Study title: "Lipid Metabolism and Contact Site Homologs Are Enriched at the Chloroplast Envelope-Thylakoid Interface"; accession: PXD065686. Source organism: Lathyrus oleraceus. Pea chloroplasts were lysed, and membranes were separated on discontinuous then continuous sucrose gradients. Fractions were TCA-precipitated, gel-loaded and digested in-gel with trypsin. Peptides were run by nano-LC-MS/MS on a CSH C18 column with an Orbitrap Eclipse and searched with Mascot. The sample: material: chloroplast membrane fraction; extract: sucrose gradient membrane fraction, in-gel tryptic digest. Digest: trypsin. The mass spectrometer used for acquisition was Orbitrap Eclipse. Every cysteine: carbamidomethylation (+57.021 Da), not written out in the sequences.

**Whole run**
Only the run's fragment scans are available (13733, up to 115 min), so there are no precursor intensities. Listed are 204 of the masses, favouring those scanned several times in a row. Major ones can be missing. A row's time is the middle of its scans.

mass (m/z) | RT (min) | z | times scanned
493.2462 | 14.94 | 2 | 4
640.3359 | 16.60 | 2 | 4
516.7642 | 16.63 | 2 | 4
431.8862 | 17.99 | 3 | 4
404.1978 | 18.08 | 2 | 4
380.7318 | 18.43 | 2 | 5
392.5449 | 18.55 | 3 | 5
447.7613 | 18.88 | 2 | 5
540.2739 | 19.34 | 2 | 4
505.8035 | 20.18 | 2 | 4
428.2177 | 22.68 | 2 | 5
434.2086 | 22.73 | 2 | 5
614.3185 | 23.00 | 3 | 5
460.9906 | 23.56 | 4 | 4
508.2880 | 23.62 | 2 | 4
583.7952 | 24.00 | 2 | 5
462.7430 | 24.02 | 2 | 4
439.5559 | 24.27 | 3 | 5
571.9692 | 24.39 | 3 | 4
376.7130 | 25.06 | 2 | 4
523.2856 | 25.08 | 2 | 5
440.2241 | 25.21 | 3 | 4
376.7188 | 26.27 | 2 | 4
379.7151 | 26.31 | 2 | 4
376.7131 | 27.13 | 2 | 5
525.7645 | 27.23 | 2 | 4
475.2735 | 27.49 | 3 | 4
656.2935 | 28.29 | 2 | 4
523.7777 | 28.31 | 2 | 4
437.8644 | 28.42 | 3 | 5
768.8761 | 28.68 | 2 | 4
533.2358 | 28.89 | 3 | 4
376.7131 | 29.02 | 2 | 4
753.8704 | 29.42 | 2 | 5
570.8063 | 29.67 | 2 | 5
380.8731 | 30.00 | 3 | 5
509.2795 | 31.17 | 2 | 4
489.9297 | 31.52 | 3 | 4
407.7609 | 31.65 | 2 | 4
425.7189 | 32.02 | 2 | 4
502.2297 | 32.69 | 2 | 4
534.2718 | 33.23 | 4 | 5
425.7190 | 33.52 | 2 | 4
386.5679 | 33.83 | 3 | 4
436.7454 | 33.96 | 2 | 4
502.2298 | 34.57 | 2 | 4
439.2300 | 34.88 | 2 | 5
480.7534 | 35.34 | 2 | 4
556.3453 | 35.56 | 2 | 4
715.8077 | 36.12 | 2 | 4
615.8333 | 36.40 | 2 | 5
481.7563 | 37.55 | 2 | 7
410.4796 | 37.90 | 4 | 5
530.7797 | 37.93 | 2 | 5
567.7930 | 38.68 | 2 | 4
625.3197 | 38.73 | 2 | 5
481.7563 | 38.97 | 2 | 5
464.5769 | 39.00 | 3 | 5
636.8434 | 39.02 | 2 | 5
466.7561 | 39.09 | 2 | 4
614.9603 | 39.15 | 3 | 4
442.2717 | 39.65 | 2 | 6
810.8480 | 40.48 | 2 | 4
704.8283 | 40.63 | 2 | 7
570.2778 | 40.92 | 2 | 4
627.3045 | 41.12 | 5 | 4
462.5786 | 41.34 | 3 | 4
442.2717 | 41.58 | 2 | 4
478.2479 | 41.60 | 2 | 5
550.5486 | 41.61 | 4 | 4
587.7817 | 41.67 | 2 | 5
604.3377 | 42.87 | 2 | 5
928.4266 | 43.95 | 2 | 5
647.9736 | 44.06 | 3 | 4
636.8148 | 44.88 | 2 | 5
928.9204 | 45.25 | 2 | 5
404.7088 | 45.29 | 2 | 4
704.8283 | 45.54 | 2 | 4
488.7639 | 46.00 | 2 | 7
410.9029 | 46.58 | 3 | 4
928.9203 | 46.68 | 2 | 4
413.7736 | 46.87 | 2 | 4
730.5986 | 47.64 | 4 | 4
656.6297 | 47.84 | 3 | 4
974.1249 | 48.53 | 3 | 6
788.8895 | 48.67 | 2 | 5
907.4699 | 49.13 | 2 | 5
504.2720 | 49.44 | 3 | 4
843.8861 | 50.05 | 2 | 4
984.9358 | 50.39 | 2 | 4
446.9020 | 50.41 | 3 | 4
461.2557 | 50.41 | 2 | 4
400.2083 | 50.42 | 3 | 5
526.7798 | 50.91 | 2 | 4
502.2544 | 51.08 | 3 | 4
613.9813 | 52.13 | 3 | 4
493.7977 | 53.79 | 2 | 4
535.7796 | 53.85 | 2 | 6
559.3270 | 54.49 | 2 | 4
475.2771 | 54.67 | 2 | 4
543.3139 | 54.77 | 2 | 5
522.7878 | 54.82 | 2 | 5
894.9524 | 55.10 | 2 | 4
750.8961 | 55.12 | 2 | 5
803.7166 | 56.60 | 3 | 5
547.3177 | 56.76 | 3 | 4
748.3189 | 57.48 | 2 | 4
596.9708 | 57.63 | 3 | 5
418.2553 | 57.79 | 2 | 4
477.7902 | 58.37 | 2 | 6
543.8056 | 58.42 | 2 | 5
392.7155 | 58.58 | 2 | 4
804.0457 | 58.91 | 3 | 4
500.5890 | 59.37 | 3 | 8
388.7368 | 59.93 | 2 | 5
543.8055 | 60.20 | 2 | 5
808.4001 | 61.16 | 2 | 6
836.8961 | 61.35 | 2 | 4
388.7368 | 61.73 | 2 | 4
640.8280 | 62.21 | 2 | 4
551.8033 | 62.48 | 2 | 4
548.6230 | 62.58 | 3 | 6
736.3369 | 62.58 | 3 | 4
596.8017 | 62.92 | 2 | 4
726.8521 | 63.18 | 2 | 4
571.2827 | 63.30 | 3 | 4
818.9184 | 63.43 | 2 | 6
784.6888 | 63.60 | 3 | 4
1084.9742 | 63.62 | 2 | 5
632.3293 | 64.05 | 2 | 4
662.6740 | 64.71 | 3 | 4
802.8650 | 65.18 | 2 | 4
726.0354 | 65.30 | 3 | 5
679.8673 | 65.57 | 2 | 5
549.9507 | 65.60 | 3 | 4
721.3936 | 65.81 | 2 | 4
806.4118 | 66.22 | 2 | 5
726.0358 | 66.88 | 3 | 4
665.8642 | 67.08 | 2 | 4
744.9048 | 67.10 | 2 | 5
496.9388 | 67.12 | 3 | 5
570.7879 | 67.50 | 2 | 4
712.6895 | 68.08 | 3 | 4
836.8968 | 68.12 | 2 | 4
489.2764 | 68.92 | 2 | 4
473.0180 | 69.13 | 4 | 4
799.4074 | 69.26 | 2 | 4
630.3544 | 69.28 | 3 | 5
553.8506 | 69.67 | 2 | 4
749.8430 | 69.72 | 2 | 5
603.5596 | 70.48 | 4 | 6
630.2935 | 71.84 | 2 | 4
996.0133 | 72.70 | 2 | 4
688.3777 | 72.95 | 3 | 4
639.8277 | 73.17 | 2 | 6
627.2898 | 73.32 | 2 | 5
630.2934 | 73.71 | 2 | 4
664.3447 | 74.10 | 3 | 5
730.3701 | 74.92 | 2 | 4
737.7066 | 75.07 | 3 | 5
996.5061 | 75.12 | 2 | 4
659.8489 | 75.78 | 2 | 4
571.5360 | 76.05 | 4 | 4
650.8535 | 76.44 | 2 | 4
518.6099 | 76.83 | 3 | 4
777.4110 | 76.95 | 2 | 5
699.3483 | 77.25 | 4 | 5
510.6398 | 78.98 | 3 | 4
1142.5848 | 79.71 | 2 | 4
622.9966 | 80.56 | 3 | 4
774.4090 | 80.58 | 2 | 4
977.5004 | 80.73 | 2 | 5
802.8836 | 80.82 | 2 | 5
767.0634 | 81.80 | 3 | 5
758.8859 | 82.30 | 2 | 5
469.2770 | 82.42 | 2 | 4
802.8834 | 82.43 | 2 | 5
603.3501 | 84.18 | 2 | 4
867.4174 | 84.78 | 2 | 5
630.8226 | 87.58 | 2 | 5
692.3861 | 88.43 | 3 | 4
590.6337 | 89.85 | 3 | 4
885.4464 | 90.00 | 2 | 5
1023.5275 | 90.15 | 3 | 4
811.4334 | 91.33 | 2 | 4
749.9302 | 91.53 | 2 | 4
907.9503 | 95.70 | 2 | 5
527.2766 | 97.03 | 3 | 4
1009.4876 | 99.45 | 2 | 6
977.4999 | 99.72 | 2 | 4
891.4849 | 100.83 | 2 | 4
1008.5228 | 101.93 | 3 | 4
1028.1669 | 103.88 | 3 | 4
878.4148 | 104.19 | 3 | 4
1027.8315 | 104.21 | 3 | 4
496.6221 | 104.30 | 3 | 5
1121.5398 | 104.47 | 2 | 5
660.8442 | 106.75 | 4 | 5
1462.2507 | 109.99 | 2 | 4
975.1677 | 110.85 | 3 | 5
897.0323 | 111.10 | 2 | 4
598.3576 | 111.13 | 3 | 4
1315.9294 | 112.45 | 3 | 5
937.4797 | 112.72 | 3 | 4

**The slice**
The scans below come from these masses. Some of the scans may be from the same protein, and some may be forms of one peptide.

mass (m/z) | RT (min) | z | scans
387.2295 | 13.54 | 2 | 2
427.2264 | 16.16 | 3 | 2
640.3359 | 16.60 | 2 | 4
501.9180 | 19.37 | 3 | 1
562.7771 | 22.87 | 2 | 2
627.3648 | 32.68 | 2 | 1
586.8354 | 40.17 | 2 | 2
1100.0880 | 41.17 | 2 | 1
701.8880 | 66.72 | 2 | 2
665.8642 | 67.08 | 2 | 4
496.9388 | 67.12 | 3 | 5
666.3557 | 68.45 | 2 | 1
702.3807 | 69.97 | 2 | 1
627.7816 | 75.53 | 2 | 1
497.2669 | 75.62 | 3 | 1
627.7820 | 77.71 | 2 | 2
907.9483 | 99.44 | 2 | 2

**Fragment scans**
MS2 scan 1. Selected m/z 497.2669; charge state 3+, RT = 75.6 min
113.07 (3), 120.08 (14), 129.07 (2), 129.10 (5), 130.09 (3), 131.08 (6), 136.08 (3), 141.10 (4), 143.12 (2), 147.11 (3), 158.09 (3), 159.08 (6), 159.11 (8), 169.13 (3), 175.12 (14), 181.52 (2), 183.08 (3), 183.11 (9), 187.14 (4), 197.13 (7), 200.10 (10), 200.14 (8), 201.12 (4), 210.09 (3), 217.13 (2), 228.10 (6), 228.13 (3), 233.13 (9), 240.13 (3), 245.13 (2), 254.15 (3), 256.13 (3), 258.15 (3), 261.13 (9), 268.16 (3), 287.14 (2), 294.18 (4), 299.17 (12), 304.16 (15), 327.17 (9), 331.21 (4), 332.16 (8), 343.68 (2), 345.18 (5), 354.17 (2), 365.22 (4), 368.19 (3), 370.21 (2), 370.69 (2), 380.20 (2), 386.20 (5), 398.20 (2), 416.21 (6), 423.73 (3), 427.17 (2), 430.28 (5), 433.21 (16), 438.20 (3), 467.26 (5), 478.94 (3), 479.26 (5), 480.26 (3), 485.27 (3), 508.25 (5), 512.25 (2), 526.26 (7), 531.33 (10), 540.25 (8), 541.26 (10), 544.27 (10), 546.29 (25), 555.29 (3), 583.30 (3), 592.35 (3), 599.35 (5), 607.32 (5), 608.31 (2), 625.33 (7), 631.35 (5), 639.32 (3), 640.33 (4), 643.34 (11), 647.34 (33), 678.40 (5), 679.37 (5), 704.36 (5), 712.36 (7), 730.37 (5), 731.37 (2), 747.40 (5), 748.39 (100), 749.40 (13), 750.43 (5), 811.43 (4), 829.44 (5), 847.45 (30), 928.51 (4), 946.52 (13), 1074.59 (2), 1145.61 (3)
Possible sequences: {"ASSVAQVVTTLQ(deam)ER": "99%"}
Protein: ATP synthase subunit alpha, chloroplastic (atpA, P08215)
Peak identities: {"131.08": "a2", "158.09": "y1-NH3", "159.08": "b2", "175.12": "y1", "183.11": "VT-H2O internal", "200.10": "AQ internal", "200.14": "QV-CO internal", "201.12": "VT internal", "228.10": "b3-H2O", "228.13": "QV internal", "240.13": "SVA-H2O internal", "258.15": "SVA internal", "287.14": "y2-NH3", "299.17": "VAQ internal", "304.16": "y2", "327.17": "b4-H2O", "345.18": "b4", "386.20": "SVAQ internal", "398.20": "b5-H2O", "416.21": "b5", "433.21": "y3", "526.26": "b6-H2O", "544.27": "b6", "546.29": "y4", "625.33": "b7-H2O", "643.34": "b7", "647.34": "y5", "730.37": "y6-H2O", "748.39": "y6", "829.44": "y7-H2O", "847.45": "y7", "928.51": "y8-H2O", "946.52": "y8", "1145.61": "y10"}

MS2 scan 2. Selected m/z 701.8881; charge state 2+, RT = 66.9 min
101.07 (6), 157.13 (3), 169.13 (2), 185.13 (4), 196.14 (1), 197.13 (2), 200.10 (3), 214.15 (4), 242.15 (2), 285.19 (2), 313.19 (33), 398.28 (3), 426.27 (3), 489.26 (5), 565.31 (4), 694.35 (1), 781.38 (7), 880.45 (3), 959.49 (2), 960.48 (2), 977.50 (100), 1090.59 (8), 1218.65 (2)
Possible sequences: {"IAQIPVSEGYLGR": "85%", "IAQLPVSEGYLGR": "15%"}
Protein: ATP synthase subunit alpha, chloroplastic (atpA, P08215)
Peak identities (best match): {"101.07": "Q immonium", "157.13": "a2", "169.13": "PV-CO internal", "185.13": "b2", "197.13": "PV internal", "200.10": "AQ internal", "214.15": "QI-CO internal", "242.15": "QI internal", "285.19": "a3", "313.19": "b3", "398.28": "a4", "426.27": "b4", "489.26": "y9++", "565.31": "y5", "694.35": "y6", "781.38": "y7", "880.45": "y8", "959.49": "y9-H2O", "960.48": "y9-NH3", "977.50": "y9", "1090.59": "y10", "1218.65": "y11"}

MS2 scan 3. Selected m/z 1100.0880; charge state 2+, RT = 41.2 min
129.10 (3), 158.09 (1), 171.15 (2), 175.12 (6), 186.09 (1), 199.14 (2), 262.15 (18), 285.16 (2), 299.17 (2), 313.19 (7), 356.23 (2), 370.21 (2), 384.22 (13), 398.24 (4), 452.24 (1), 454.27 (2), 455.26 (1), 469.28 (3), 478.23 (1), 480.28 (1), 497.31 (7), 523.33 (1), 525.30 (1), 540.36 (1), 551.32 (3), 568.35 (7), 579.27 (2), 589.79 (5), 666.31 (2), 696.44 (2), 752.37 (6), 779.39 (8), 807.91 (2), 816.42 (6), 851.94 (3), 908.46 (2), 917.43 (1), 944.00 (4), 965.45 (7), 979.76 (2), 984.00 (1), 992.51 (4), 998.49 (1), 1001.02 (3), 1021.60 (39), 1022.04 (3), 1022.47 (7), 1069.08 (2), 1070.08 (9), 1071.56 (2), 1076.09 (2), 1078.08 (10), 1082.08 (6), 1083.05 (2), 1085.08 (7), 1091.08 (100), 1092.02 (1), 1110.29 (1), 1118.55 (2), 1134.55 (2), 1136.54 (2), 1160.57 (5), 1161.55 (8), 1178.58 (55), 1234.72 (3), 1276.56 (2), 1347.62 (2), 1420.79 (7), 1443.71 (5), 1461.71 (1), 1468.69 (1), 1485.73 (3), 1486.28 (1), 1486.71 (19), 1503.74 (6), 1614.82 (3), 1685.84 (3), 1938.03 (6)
Possible sequences: {"VVNALAKPIDGRGEISTSESR": "99%"}
Protein: ATP synthase subunit alpha, chloroplastic (atpA, P08215)
Peak identities: {"158.09": "y1-NH3", "171.15": "a2", "175.12": "y1", "186.09": "NA internal", "199.14": "b2", "262.15": "y2", "285.16": "VNA internal", "299.17": "NAL internal", "313.19": "b3", "356.23": "a4", "370.21": "NALA internal", "384.22": "b4", "398.24": "VNAL internal", "454.27": "KPID internal", "478.23": "y4", "480.28": "b5-NH3", "497.31": "b5", "551.32": "b6-NH3", "568.35": "b6", "579.27": "y5", "589.79": "y11++", "666.31": "y6", "696.44": "b7", "752.37": "y14++", "779.39": "y7", "807.91": "y15-NH3++", "816.42": "y15++", "851.94": "y16++", "944.00": "y18++", "965.45": "y9", "992.51": "y19-NH3++", "1001.02": "y19++", "1021.60": "b10", "1091.08": "p-H2O++", "1160.57": "y11-H2O", "1161.55": "y11-NH3", "1178.58": "y11", "1234.72": "b12", "1420.79": "b14", "1485.73": "y14-H2O", "1486.71": "y14-NH3", "1503.74": "y14", "1614.82": "y15-NH3", "1685.84": "y16-NH3", "1938.03": "b19"}

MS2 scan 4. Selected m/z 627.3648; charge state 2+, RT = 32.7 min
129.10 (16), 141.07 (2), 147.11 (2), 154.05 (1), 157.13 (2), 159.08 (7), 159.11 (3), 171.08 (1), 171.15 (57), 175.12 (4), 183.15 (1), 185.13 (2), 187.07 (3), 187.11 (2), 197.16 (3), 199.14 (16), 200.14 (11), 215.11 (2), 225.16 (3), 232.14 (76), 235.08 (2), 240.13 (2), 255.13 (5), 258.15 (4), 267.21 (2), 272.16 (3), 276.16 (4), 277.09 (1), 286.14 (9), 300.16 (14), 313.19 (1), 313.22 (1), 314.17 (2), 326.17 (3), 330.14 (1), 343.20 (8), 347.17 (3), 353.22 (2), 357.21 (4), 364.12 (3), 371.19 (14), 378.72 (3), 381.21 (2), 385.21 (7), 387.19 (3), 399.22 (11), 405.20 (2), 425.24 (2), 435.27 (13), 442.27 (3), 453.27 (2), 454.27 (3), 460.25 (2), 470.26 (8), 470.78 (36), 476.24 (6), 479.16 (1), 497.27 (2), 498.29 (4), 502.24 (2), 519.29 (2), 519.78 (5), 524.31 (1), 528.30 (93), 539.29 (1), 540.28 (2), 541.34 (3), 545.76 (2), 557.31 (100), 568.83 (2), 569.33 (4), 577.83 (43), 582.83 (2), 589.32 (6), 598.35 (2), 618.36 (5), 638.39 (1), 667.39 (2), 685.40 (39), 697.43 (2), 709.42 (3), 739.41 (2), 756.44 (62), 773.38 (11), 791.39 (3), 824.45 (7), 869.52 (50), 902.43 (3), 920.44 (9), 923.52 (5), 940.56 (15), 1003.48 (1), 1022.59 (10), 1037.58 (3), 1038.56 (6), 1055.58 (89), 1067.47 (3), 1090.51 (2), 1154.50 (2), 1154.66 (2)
Relative to scan 3, this peptide measures about 945.45 Da lighter. Recurring here: that scan's b2 and y1. Moved by the same mass, divided by the ion's charge: scan 3's y19++ to 528.30 (y10++ here).
Possible sequences: {"VVN(deam)ALAKPIDGR": "99%"}
Protein: ATP synthase subunit alpha, chloroplastic (atpA, P08215)
Peak identities: {"157.13": "AL-CO internal", "159.08": "N(deam)A-CO internal", "171.15": "a2", "175.12": "y1", "185.13": "AL internal", "187.07": "N(deam)A internal", "199.14": "b2", "200.14": "AK internal", "215.11": "y2-NH3", "232.14": "y2", "286.14": "VN(deam)A internal", "300.16": "N(deam)AL internal", "313.22": "LAK internal", "314.17": "b3", "326.17": "PID internal", "330.14": "y3-NH3", "343.20": "y6++", "347.17": "y3", "357.21": "a4", "371.19": "N(deam)ALA internal", "378.72": "y7++", "385.21": "b4", "399.22": "VN(deam)AL internal", "435.27": "y8++", "454.27": "KPID internal", "460.25": "y4", "470.78": "y9++", "498.29": "b5", "519.29": "y10-H2O++", "519.78": "y10-NH3++", "528.30": "y10++", "539.29": "y5-H2O", "540.28": "y5-NH3", "541.34": "a6", "557.31": "y5", "568.83": "y11-H2O++", "569.33": "b6", "577.83": "y11++", "618.36": "p-H2O++", "667.39": "y6-H2O", "685.40": "y6", "697.43": "b7", "739.41": "y7-NH3", "756.44": "y7", "869.52": "y8", "940.56": "y9", "1022.59": "b10", "1037.58": "y10-H2O", "1038.56": "y10-NH3", "1055.58": "y10", "1154.66": "y11"}

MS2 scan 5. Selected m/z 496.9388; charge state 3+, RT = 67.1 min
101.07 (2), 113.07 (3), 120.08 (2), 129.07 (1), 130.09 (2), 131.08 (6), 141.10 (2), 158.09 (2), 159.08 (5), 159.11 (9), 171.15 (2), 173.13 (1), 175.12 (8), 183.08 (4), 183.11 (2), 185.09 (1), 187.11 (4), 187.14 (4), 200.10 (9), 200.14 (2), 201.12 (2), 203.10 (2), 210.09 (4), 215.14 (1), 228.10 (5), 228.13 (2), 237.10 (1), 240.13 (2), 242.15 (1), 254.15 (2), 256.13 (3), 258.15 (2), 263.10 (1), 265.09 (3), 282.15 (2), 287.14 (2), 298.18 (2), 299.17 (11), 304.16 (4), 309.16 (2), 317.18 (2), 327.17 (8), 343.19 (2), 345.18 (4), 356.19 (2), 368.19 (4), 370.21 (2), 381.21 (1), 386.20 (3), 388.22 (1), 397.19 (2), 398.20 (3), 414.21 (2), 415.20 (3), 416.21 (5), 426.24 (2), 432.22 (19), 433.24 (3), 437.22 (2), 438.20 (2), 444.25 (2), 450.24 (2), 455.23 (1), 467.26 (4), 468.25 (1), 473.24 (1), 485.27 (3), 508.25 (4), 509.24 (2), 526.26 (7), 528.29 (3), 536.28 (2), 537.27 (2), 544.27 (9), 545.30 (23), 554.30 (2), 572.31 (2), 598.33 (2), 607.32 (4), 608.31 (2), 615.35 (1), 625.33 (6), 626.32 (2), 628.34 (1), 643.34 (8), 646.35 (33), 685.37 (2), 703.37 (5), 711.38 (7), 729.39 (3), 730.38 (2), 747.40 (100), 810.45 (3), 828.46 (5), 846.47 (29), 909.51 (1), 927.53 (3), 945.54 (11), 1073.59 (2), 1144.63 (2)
Compared with scan 1, the neutral mass is about 0.98 Da lighter. Recurring here: that scan's b2, b4, b5, b6, b7, y1 and y2. Shifted by that mass: scan 1's y3 to 432.22, y4 to 545.30, y5 to 646.35, y6 to 747.40, y7 to 846.47.
Possible sequences: {"ASSVAQVVTTLQER": "99%"}
Protein: ATP synthase subunit alpha, chloroplastic (atpA, P08215)
Peak identities: {"101.07": "Q immonium", "131.08": "a2", "158.09": "y1-NH3", "159.08": "b2", "159.11": "SV-CO internal", "173.13": "VT-CO internal", "175.12": "y1", "183.11": "VT-H2O internal", "185.09": "TT-H2O internal", "187.11": "SV internal", "187.14": "TL-CO internal", "200.10": "AQ internal", "200.14": "QV-CO internal", "201.12": "VT internal", "203.10": "TT internal", "215.14": "TL internal", "228.10": "b3-H2O", "228.13": "QV internal", "240.13": "SVA-H2O internal", "242.15": "LQ internal", "258.15": "SVA internal", "287.14": "y2-NH3", "299.17": "VAQ internal", "304.16": "y2", "317.18": "a4", "327.17": "b4-H2O", "345.18": "b4", "386.20": "SVAQ internal", "388.22": "a5", "398.20": "b5-H2O", "414.21": "y3-H2O", "415.20": "y3-NH3", "416.21": "b5", "432.22": "y3", "444.25": "TTLQ internal", "526.26": "b6-H2O", "544.27": "b6", "545.30": "y4", "615.35": "a7", "625.33": "b7-H2O", "628.34": "y5-H2O", "643.34": "b7", "646.35": "y5", "729.39": "y6-H2O", "730.38": "y6-NH3", "747.40": "y6", "828.46": "y7-H2O", "846.47": "y7", "927.53": "y8-H2O", "945.54": "y8", "1073.59": "y9", "1144.63": "y10"}

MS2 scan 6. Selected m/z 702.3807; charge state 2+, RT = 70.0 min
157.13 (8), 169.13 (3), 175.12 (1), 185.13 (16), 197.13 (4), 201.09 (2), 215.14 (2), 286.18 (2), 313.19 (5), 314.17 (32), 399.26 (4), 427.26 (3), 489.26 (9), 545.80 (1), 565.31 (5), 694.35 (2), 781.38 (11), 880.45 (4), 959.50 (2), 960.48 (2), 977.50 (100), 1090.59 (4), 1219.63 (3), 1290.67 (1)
Against scan 2, this peptide measures about 0.99 Da heavier. The peaks in common include scan 2's b2, y5, y6, y7, y8, y9, y9++ and y10. Shifted by that mass: scan 2's b3 to 314.17, b4 to 427.26, y11 to 1219.63.
Possible sequences: {"IAQ(deam)IPVSEGYLGR": "99%"}
Protein: ATP synthase subunit alpha, chloroplastic (atpA, P08215)
Peak identities: {"157.13": "a2", "169.13": "PV-CO internal", "175.12": "y1", "185.13": "b2", "197.13": "PV internal", "201.09": "AQ(deam) internal", "286.18": "a3", "314.17": "b3", "399.26": "a4", "427.26": "b4", "489.26": "y9++", "545.80": "y10++", "565.31": "y5", "694.35": "y6", "781.38": "y7", "880.45": "y8", "959.50": "y9-H2O", "960.48": "y9-NH3", "977.50": "y9", "1090.59": "y10", "1219.63": "y11", "1290.67": "y12"}

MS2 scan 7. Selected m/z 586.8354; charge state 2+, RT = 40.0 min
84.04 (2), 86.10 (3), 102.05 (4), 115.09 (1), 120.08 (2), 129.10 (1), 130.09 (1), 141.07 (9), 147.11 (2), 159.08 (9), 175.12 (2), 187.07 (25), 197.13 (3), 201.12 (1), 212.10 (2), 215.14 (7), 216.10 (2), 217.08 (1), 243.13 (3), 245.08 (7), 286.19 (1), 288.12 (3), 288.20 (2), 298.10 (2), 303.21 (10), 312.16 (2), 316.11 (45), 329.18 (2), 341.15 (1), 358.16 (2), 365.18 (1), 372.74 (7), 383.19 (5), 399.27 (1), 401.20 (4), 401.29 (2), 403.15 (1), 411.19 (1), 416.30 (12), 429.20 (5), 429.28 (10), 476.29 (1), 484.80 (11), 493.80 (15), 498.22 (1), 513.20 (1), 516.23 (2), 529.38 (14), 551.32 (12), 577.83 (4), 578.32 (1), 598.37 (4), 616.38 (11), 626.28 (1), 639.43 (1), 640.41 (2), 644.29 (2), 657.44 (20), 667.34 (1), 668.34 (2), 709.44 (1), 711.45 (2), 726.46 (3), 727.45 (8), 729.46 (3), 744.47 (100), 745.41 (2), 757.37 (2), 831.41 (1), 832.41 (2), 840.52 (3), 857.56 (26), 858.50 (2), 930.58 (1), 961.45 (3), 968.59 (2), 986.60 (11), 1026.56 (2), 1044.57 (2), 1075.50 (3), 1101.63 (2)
Possible sequences: {"ADEISQIIRK": "99%"}
Protein: ATP synthase subunit alpha, chloroplastic (atpA, P08215)
Peak identities: {"84.04": "E-H2O immonium", "86.10": "L/I immonium", "102.05": "E immonium", "129.10": "y1-H2O", "130.09": "y1-NH3", "147.11": "y1", "159.08": "a2", "187.07": "b2", "201.12": "IS internal", "215.14": "EI-CO internal", "216.10": "SQ internal", "217.08": "DE-CO internal", "243.13": "EI internal", "245.08": "DE internal", "286.19": "y2-NH3", "288.12": "a3", "298.10": "b3-H2O", "303.21": "y2", "316.11": "b3", "329.18": "ISQ internal", "358.16": "DEI internal", "372.74": "y6++", "399.27": "y3-NH3", "401.20": "a4", "411.19": "b4-H2O", "416.30": "y3", "429.20": "b4", "429.28": "y7++", "484.80": "y8-H2O++", "493.80": "y8++", "498.22": "b5-H2O", "516.23": "b5", "529.38": "y4", "551.32": "y9++", "577.83": "p-H2O++", "578.32": "p-NH3++", "626.28": "b6-H2O", "640.41": "y5-NH3", "644.29": "b6", "657.44": "y5", "726.46": "y6-H2O", "727.45": "y6-NH3", "744.47": "y6", "757.37": "b7", "857.56": "y7", "968.59": "y8-H2O", "986.60": "y8", "1026.56": "b9", "1101.63": "y9"}

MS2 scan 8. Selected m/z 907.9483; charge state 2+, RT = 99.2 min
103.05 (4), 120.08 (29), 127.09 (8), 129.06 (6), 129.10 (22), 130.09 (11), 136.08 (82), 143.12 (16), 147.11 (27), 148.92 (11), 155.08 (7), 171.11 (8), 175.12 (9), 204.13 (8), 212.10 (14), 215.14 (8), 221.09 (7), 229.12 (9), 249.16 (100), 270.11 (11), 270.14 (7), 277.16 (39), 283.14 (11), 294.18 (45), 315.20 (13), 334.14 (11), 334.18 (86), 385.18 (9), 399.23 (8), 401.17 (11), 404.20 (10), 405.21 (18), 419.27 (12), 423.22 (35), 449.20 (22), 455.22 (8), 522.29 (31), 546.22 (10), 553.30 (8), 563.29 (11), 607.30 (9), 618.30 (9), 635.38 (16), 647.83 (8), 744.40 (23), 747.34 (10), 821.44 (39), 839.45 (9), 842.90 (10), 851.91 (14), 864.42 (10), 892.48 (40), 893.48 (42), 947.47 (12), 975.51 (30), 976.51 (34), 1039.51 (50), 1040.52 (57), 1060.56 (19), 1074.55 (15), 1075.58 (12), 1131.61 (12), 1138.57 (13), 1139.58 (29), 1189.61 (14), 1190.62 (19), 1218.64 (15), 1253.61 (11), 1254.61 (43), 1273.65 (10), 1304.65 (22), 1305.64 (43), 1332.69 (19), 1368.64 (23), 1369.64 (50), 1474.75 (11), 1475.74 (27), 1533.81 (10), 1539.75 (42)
Possible sequences: {"IYGLDDVM(ox)AGELVEFK": "99%"}
Protein: ATP synthase subunit alpha, chloroplastic (atpA, P08215)
Peak identities: {"120.08": "F immonium", "129.06": "AG internal", "129.10": "y1-H2O", "130.09": "y1-NH3", "136.08": "Y immonium", "143.12": "GL-CO internal", "147.11": "y1", "171.11": "GL internal", "221.09": "YG internal", "229.12": "LD internal", "249.16": "a2", "277.16": "b2", "294.18": "y2", "334.18": "b3", "399.23": "GELV internal", "401.17": "GLDD internal", "405.21": "y3-H2O", "423.22": "y3", "449.20": "YGLD internal", "522.29": "y4", "618.30": "y11-H2O++", "635.38": "y5", "821.44": "y7", "842.90": "y15-NH3++", "892.48": "y8", "893.48": "y8 isotope", "975.51": "y9-CH4SO", "976.51": "y9-CH4SO isotope", "1039.51": "y9", "1040.52": "y9 isotope", "1189.61": "y11-CH4SO", "1190.62": "y11-CH4SO isotope", "1253.61": "y11", "1304.65": "y12-CH4SO", "1368.64": "y12", "1474.75": "y14-CH4SO"}

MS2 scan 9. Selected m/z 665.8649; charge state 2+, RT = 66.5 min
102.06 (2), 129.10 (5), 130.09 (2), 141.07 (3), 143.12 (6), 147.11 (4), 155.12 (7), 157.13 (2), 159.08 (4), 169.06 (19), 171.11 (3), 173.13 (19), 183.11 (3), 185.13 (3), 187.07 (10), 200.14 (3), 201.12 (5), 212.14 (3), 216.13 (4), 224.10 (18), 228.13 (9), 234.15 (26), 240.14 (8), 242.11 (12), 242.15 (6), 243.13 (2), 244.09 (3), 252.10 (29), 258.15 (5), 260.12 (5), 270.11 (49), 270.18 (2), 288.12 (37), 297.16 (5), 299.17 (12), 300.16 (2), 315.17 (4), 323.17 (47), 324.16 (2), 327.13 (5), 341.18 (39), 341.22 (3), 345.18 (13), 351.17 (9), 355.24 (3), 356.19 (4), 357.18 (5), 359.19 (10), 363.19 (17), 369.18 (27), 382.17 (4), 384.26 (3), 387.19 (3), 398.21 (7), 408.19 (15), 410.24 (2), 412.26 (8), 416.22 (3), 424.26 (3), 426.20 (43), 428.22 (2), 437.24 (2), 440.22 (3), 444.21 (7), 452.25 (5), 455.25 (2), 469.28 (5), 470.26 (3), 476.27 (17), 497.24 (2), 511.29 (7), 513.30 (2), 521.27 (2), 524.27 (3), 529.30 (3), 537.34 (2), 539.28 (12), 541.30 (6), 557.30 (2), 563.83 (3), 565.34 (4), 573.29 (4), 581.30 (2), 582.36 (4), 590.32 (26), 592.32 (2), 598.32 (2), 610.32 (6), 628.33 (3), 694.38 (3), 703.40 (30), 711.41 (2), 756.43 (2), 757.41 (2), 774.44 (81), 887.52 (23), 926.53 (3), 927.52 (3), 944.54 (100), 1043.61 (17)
Possible sequences: {"EGTVGIALNLESK": "99%"}
Protein: ATP synthase subunit alpha, chloroplastic (atpA, P08215)
Peak identities: {"102.06": "a1", "129.10": "y1-H2O", "130.09": "y1-NH3", "143.12": "GI-CO internal", "147.11": "y1", "157.13": "IA-CO internal", "159.08": "a2", "169.06": "b2-H2O", "171.11": "GI internal", "173.13": "TV-CO internal", "183.11": "TV-H2O internal", "185.13": "IA internal", "187.07": "b2", "200.14": "LN-CO internal", "201.12": "TV internal", "216.13": "y2-H2O", "228.13": "LN internal", "234.15": "y2", "240.14": "GTV-H2O internal", "242.15": "GIA internal", "243.13": "LE internal", "258.15": "GTV internal", "260.12": "a3", "270.11": "b3-H2O", "270.18": "VGI internal", "288.12": "b3", "299.17": "ALN internal", "315.17": "GTVG internal", "341.22": "LNL internal", "345.18": "y3-H2O", "355.24": "GIAL internal", "357.18": "NLE internal", "359.19": "a4", "363.19": "y3", "369.18": "b4-H2O", "387.19": "b4", "412.26": "IALN internal", "416.22": "a5", "426.20": "b5-H2O", "444.21": "b5", "470.26": "LNLE internal", "476.27": "y4", "513.30": "y10-H2O++", "529.30": "a6", "539.28": "b6-H2O", "557.30": "b6", "563.83": "y11-H2O++", "573.29": "y5-NH3", "590.32": "y5", "610.32": "b7-H2O", "628.33": "b7", "703.40": "y6", "756.43": "y7-H2O", "757.41": "y7-NH3", "774.44": "y7", "887.52": "y8", "926.53": "y9-H2O", "927.52": "y9-NH3", "944.54": "y9", "1043.61": "y10"}

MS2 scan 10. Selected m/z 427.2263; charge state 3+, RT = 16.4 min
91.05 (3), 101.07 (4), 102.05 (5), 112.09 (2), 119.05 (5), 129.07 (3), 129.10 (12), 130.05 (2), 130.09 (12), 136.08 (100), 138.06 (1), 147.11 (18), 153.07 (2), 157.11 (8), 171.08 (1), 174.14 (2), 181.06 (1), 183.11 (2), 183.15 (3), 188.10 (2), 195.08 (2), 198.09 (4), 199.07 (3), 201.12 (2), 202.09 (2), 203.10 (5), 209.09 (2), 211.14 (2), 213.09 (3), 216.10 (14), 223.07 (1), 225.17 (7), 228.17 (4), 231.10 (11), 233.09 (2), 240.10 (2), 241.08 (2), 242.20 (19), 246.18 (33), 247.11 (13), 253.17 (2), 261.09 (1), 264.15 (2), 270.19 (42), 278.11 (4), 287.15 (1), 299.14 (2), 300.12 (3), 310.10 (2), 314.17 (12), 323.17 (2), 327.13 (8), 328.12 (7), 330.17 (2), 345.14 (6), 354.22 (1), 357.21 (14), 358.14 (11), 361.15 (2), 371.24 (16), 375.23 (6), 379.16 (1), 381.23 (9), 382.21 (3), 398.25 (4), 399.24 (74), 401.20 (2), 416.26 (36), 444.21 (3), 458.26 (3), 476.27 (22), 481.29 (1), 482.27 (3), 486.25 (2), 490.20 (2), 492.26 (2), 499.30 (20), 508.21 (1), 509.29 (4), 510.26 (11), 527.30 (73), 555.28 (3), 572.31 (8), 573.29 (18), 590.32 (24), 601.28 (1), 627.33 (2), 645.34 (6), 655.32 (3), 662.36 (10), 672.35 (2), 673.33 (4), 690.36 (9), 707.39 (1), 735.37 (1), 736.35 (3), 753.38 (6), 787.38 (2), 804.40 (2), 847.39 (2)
Possible sequences: {"RIEQYNTEVK": "99%"}
Protein: ATP synthase subunit alpha, chloroplastic (atpA, P08215)
Peak identities: {"101.07": "Q immonium", "102.05": "E immonium", "112.09": "R-NH3 immonium", "129.10": "y1-H2O", "130.09": "y1-NH3", "136.08": "Y immonium", "147.11": "y1", "188.10": "NT-CO internal", "198.09": "NT-H2O internal", "203.10": "TE-CO internal", "213.09": "TE-H2O internal", "216.10": "NT internal", "228.17": "y2-H2O", "231.10": "TE internal", "242.20": "a2", "246.18": "y2", "253.17": "b2-NH3", "270.19": "b2", "278.11": "YN internal", "287.15": "y5-NH3++", "327.13": "NTE-H2O internal", "330.17": "TEV internal", "345.14": "NTE internal", "357.21": "y3-H2O", "361.15": "YNT-H2O internal", "371.24": "a3", "375.23": "y3", "379.16": "YNT internal", "381.23": "b3-H2O", "382.21": "b3-NH3", "399.24": "b3", "444.21": "NTEV internal", "458.26": "y4-H2O", "476.27": "y4", "499.30": "a4", "508.21": "YNTE internal", "509.29": "b4-H2O", "510.26": "b4-NH3", "527.30": "b4", "572.31": "y5-H2O", "573.29": "y5-NH3", "590.32": "y5", "662.36": "a5", "672.35": "b5-H2O", "673.33": "b5-NH3", "690.36": "b5", "735.37": "y6-H2O", "736.35": "y6-NH3", "753.38": "y6", "787.38": "b6-NH3", "804.40": "b6"}

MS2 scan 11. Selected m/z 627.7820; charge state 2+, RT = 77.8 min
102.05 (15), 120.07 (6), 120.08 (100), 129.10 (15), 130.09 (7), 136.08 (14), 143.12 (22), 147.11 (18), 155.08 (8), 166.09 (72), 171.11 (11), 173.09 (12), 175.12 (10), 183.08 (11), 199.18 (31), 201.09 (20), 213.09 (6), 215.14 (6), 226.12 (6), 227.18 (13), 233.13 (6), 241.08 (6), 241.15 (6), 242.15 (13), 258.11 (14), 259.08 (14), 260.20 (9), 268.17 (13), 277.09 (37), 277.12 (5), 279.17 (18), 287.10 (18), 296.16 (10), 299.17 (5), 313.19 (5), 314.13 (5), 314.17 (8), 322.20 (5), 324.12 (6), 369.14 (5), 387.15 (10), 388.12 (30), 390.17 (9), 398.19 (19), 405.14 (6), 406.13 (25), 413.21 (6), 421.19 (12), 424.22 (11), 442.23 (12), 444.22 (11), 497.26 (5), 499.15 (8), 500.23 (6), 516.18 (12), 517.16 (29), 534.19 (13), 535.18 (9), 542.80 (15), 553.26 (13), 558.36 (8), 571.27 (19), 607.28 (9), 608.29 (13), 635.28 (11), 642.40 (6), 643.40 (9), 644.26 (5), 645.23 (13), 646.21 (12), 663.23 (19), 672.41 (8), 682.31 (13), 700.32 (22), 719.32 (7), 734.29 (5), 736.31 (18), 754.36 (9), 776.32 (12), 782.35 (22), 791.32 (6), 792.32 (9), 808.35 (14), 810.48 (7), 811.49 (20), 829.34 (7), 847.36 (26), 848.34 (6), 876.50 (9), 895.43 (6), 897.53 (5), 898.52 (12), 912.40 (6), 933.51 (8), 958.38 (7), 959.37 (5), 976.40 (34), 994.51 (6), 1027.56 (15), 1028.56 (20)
Possible sequences: {"EAIQEQ(deam)M(ox)ELF": "99%"}
Protein: ATP synthase subunit alpha, chloroplastic (atpA, P08215)
Peak identities: {"102.05": "a1", "120.08": "F immonium", "166.09": "y1", "173.09": "a2", "183.08": "b2-H2O", "201.09": "b2", "279.17": "y2", "296.16": "b3-H2O", "313.19": "AIQ internal", "314.17": "b3", "388.12": "EQ(deam)M(ox)-H2O internal", "390.17": "M(ox)EL internal", "406.13": "EQ(deam)M(ox) internal", "424.22": "b4-H2O", "442.23": "b4", "534.19": "QEQ(deam)M(ox) internal", "535.18": "EQ(deam)M(ox)E internal", "553.26": "b5-H2O", "571.27": "b5", "682.31": "b6-H2O", "700.32": "b6", "829.34": "b7-H2O", "847.36": "b7", "912.40": "b8-CH4SO", "958.38": "b8-H2O", "959.37": "b8-NH3", "976.40": "b8"}

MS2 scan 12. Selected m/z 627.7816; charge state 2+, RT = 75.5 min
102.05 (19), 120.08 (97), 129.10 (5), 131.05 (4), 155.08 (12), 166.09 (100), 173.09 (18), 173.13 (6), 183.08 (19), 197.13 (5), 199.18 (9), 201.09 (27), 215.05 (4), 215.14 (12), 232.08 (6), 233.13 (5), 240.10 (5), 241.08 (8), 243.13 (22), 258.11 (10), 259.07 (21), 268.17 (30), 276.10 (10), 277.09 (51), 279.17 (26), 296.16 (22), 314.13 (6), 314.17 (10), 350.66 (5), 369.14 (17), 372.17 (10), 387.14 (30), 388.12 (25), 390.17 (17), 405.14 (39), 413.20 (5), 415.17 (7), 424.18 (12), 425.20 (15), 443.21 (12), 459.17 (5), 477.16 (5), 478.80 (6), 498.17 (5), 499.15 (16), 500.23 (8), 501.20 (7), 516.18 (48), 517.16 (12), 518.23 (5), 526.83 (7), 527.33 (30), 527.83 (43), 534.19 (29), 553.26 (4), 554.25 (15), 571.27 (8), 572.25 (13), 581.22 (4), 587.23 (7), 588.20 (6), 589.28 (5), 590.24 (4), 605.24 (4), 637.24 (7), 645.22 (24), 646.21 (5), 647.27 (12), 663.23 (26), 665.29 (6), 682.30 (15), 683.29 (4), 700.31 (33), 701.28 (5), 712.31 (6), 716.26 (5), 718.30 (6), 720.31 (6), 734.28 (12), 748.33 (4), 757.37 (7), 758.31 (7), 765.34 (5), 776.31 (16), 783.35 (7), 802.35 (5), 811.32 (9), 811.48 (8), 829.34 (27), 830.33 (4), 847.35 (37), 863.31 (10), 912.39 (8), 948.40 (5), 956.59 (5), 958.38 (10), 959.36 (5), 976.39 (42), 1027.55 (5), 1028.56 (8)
The same precursor as scan 11, but 2 min earlier. A modification may sit on another residue here, which would move the fragments between the two sites. Recurring here: that scan's b2, b3, b6, b7, b8, y1 and y2.
Possible sequences: {"EAIQ(deam)EQM(ox)ELF": "98%"}
Protein: ATP synthase subunit alpha, chloroplastic (atpA, P08215)
Peak identities: {"102.05": "a1", "120.08": "F immonium", "166.09": "y1", "173.09": "a2", "183.08": "b2-H2O", "201.09": "b2", "279.17": "y2", "296.16": "b3-H2O", "314.17": "b3", "390.17": "M(ox)EL internal", "405.14": "EQM(ox) internal", "425.20": "b4-H2O", "443.21": "b4", "518.23": "QM(ox)EL internal", "534.19": "Q(deam)EQM(ox) internal", "554.25": "b5-H2O", "572.25": "b5", "665.29": "y5-H2O", "682.30": "b6-H2O", "700.31": "b6", "783.35": "b7-CH4SO", "829.34": "b7-H2O", "830.33": "b7-NH3", "847.35": "b7", "912.39": "b8-CH4SO", "948.40": "a8", "958.38": "b8-H2O", "959.36": "b8-NH3", "976.39": "b8"}

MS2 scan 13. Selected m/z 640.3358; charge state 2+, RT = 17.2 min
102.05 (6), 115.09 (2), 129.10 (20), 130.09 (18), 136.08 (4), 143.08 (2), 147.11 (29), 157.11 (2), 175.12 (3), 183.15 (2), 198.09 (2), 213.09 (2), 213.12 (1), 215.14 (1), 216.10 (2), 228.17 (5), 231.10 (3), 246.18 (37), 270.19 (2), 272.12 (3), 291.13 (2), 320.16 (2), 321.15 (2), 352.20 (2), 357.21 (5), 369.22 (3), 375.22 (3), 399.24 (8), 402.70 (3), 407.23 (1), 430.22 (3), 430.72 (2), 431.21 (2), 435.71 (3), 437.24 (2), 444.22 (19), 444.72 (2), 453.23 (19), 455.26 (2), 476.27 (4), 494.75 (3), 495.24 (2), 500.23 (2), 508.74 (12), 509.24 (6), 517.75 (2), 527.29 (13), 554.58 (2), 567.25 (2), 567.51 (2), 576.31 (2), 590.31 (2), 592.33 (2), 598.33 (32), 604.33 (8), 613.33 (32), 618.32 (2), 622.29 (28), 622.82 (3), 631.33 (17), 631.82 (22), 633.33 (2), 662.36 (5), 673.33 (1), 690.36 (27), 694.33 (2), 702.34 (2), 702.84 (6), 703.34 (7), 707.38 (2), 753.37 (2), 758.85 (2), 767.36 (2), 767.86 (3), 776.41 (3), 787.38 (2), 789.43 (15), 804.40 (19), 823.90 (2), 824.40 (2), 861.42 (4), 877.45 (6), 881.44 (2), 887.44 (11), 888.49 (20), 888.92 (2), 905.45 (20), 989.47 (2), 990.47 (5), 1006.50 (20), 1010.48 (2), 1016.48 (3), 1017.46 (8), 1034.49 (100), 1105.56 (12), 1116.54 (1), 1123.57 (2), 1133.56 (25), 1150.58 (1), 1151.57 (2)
Same neutral mass as scan 10, in a different charge state. Recurring here: that scan's b5, b6, y1, y2, y3, y4, y5 and y6.
Possible sequences: {"RIEQYNTEVK": "99%"}
Protein: ATP synthase subunit alpha, chloroplastic (atpA, P08215)
Peak identities: {"102.05": "E immonium", "129.10": "y1-H2O", "130.09": "y1-NH3", "136.08": "Y immonium", "147.11": "y1", "198.09": "NT-H2O internal", "213.09": "TE-H2O internal", "216.10": "NT internal", "228.17": "y2-H2O", "231.10": "TE internal", "246.18": "y2", "270.19": "b2", "357.21": "y3-H2O", "375.22": "y3", "399.24": "b3", "402.70": "b6++", "444.22": "b7-H2O++", "444.72": "b7-NH3++", "453.23": "b7++", "476.27": "y4", "508.74": "b8-H2O++", "509.24": "b8-NH3++", "517.75": "b8++", "527.29": "b4", "590.31": "y5", "631.33": "p-H2O++", "631.82": "p-NH3++", "662.36": "a5", "673.33": "b5-NH3", "690.36": "b5", "753.37": "y6", "776.41": "a6", "787.38": "b6-NH3", "804.40": "b6", "877.45": "a7", "881.44": "y7", "887.44": "b7-H2O", "905.45": "b7", "1006.50": "a8", "1010.48": "y8", "1016.48": "b8-H2O", "1017.46": "b8-NH3", "1034.49": "b8", "1105.56": "a9", "1116.54": "b9-NH3", "1123.57": "y9", "1133.56": "b9"}

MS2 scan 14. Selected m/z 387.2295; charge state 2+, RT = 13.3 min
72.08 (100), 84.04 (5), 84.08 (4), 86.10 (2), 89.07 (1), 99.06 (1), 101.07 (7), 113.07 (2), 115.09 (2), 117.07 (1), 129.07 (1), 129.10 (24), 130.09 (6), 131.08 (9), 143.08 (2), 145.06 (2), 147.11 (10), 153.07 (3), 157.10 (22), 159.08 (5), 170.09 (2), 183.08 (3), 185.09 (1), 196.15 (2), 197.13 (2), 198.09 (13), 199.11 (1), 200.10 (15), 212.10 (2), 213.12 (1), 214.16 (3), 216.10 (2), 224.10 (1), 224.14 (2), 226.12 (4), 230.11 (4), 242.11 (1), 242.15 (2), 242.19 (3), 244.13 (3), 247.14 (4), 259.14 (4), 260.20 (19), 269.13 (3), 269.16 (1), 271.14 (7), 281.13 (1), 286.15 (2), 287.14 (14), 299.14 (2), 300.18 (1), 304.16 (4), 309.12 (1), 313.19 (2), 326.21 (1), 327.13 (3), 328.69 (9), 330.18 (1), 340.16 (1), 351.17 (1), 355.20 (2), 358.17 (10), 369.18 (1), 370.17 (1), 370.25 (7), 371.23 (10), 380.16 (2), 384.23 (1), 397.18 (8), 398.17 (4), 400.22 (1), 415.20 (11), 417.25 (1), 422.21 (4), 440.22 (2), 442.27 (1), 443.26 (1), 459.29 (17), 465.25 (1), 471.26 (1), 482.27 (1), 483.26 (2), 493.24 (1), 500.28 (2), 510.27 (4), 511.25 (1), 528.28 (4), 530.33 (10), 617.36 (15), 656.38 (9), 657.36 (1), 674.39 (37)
Possible sequences: {"VGSAAQLK": "50%", "VGSAAQIK": "50%"}
Protein: ATP synthase subunit alpha, chloroplastic (atpA, P08215)
Peak identities (best match): {"72.08": "V immonium", "84.04": "Q-NH3 immonium", "84.08": "K-NH3 immonium", "86.10": "L/I immonium", "101.07": "Q immonium", "115.09": "AA-CO internal", "117.07": "GS-CO internal", "129.10": "a2", "130.09": "y1-NH3", "131.08": "SA-CO internal", "143.08": "AA internal", "145.06": "GS internal", "147.11": "y1", "157.10": "b2", "159.08": "SA internal", "198.09": "GSA-H2O internal", "200.10": "AQ internal", "212.10": "SAA-H2O internal", "214.16": "QL-CO internal", "216.10": "GSA internal", "226.12": "b3-H2O", "230.11": "SAA internal", "242.15": "QL internal", "242.19": "y2-H2O", "244.13": "b3", "260.20": "y2", "271.14": "AAQ internal", "287.14": "GSAA internal", "300.18": "y6-H2O++", "313.19": "AQL internal", "328.69": "y7-H2O++", "358.17": "SAAQ internal", "370.25": "y3-H2O", "371.23": "y3-NH3", "384.23": "AAQL internal", "442.27": "y4-NH3", "459.29": "y4", "530.33": "y5", "617.36": "y6", "656.38": "y7-H2O", "657.36": "y7-NH3", "674.39": "y7"}

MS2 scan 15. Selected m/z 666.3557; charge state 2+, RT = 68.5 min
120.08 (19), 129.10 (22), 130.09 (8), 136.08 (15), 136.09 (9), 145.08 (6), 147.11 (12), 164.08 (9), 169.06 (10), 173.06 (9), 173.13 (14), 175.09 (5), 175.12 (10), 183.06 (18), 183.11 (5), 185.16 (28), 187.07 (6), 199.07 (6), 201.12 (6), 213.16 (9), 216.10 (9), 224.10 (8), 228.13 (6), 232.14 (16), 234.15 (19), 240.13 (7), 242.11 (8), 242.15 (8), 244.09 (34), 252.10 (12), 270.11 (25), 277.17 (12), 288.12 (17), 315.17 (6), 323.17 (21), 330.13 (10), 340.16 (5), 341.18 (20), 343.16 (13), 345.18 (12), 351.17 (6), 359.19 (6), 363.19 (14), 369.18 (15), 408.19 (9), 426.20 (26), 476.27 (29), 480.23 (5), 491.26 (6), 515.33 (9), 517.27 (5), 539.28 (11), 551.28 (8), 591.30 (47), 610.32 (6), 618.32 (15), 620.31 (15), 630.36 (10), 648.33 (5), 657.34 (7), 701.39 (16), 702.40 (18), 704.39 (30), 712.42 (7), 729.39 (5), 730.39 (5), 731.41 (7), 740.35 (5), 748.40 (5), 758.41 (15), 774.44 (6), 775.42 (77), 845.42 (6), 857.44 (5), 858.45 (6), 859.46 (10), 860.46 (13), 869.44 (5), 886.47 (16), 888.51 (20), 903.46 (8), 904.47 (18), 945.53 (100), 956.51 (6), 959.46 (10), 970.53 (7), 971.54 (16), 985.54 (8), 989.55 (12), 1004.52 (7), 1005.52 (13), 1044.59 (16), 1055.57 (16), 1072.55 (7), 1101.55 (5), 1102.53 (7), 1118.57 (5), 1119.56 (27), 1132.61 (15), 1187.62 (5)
Compared with scan 9, this peptide measures about 0.98 Da heavier. Recurring here: that scan's b2, b3, y1, y2, y3 and y4. Shifted by that mass: that scan's y5 to 591.30, y6 to 704.39, y7 to 775.42, y8 to 888.51, y9 to 945.53.
Possible sequences: {"EGTVGIALN(deam)LESK": "99%"}
Protein: ATP synthase subunit alpha, chloroplastic (atpA, P08215)
Peak identities: {"129.10": "y1-H2O", "130.09": "y1-NH3", "147.11": "y1", "169.06": "b2-H2O", "187.07": "b2", "234.15": "y2", "242.15": "GIA internal", "270.11": "b3-H2O", "288.12": "b3", "315.17": "GTVG internal", "345.18": "y3-H2O", "363.19": "y3", "369.18": "b4-H2O", "426.20": "b5-H2O", "476.27": "y4", "539.28": "b6-H2O", "591.30": "y5", "610.32": "b7-H2O", "704.39": "y6", "775.42": "y7", "888.51": "y8", "945.53": "y9", "1044.59": "y10"}

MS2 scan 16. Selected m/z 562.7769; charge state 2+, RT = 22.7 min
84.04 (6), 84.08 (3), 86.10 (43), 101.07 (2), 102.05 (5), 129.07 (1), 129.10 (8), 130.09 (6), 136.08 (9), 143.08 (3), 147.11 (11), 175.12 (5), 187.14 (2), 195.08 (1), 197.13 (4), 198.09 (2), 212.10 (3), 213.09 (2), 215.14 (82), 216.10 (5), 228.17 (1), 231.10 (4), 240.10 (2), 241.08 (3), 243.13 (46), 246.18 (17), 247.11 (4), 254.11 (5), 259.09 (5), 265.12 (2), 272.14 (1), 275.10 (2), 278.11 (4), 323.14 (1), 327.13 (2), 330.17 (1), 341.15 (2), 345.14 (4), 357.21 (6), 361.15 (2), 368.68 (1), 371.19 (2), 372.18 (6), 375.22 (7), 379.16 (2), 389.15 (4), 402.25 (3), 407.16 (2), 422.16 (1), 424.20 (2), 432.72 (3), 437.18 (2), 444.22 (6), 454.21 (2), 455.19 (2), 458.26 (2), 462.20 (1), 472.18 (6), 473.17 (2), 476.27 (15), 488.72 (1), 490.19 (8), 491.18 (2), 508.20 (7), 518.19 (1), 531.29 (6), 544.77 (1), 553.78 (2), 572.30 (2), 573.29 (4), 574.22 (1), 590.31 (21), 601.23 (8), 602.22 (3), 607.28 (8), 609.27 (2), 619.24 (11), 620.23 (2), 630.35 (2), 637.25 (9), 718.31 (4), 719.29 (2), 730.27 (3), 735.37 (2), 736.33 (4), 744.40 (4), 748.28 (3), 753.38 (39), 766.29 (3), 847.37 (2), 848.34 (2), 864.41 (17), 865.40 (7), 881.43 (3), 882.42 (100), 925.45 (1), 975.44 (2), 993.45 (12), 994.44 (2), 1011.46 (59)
Compared with scan 13, the neutral mass is about 155.12 Da lighter. Recurring here: that scan's y1, y2, y3, y4, y5 and y6. Shifted by that mass: scan 13's b4 to 372.18 (b3 here).
Possible sequences: {"IEQ(deam)YNTEVK": "99%"}
Protein: ATP synthase subunit alpha, chloroplastic (atpA, P08215)
Peak identities: {"84.04": "E-H2O immonium", "84.08": "K-NH3 immonium", "86.10": "L/I immonium", "102.05": "E immonium", "129.10": "y1-H2O", "130.09": "y1-NH3", "136.08": "Y immonium", "147.11": "y1", "198.09": "NT-H2O internal", "213.09": "TE-H2O internal", "215.14": "a2", "216.10": "NT internal", "228.17": "y2-H2O", "231.10": "TE internal", "241.08": "EQ(deam)-H2O internal", "243.13": "b2", "246.18": "y2", "259.09": "EQ(deam) internal", "278.11": "YN internal", "327.13": "NTE-H2O internal", "330.17": "TEV internal", "345.14": "NTE internal", "357.21": "y3-H2O", "361.15": "YNT-H2O internal", "368.68": "y6-NH3++", "372.18": "b3", "375.22": "y3", "379.16": "YNT internal", "407.16": "Q(deam)YN internal", "422.16": "EQ(deam)Y internal", "458.26": "y4-H2O", "476.27": "y4", "508.20": "Q(deam)YNT internal", "553.78": "p-H2O++", "572.30": "y5-H2O", "573.29": "y5-NH3", "590.31": "y5", "735.37": "y6-H2O", "753.38": "y6", "864.41": "y7-H2O", "865.40": "y7-NH3", "882.42": "y7", "993.45": "y8-H2O", "994.44": "y8-NH3", "1011.46": "y8"}

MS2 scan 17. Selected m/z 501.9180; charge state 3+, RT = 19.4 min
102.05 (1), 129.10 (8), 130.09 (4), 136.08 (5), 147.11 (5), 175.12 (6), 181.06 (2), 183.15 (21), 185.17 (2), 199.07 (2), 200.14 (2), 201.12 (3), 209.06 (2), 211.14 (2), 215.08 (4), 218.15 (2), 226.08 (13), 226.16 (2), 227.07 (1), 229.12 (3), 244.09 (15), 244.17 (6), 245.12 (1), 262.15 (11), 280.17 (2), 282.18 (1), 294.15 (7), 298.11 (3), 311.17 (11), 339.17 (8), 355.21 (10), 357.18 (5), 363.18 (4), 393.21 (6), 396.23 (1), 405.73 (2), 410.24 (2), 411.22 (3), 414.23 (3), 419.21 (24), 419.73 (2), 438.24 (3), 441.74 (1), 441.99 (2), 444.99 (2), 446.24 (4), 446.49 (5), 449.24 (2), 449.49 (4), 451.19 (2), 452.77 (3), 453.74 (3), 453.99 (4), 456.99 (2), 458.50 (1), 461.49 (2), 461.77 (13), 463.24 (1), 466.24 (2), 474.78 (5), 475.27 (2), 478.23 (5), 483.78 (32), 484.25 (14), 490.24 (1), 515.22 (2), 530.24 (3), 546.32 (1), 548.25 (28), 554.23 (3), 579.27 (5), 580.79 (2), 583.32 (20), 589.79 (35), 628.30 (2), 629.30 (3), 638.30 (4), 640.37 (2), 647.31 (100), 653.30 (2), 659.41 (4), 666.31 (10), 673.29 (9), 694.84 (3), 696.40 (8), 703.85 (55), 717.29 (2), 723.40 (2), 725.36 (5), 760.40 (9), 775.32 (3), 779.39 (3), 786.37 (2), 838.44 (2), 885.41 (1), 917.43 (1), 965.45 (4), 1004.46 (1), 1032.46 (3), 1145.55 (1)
Compared with scan 3, the neutral mass is about 695.43 Da lighter. The peaks in common include scan 3's y1, y2, y4, y5, y6, y7, y9 and y11++. Shifted by that mass: scan 3's b14 to 725.36 (b7 here).
Possible sequences: {"PIDGRGEISTSESR": "99%"}
Protein: ATP synthase subunit alpha, chloroplastic (atpA, P08215)
Peak identities: {"102.05": "E immonium", "175.12": "y1", "183.15": "a2", "201.12": "IS internal", "211.14": "b2", "229.12": "ID internal", "245.12": "y2-NH3", "262.15": "y2", "363.18": "b7++", "463.24": "b9++", "478.23": "y4", "579.27": "y5", "580.79": "y11-H2O++", "589.79": "y11++", "638.30": "y12-H2O++", "647.31": "y12++", "666.31": "y6", "694.84": "y13-H2O++", "703.85": "y13++", "725.36": "b7", "779.39": "y7", "838.44": "b8", "965.45": "y9"}

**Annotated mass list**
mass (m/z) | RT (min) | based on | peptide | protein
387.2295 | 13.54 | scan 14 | VGSAAQLK (I or L uncertain) | atpA
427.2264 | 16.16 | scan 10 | RIEQYNTEVK | atpA
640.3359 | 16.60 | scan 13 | RIEQYNTEVK | atpA
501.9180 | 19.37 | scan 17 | PIDGRGEISTSESR | atpA
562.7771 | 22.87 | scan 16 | IEQ(deam)YNTEVK | atpA
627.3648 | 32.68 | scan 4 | VVN(deam)ALAKPIDGR | atpA
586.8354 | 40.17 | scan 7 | ADEISQIIRK | atpA
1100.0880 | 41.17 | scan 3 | VVNALAKPIDGRGEISTSESR | atpA
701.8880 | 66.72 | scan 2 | IAQIPVSEGYLGR | atpA
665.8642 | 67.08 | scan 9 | EGTVGIALNLESK | atpA
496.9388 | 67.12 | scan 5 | ASSVAQVVTTLQER | atpA
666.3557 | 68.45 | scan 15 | EGTVGIALN(deam)LESK | atpA
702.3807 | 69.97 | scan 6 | IAQ(deam)IPVSEGYLGR | atpA
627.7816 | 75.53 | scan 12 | EAIQ(deam)EQM(ox)ELF | atpA
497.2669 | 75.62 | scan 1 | ASSVAQVVTTLQ(deam)ER | atpA
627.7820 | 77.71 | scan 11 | EAIQEQ(deam)M(ox)ELF | atpA
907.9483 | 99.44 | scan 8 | IYGLDDVM(ox)AGELVEFK | atpA

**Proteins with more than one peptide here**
- Scans 1, 2, 3, 4, 5, 6, 7, 8, 9, 10, 11, 12, 13, 14, 15, 16 and 17: 12 peptides of ATP synthase subunit alpha, chloroplastic (atpA, P08215). These scans cover residues 6-25, 42-70, 95-128, 203-216, 367-374 and 492-501 of its 501 residues.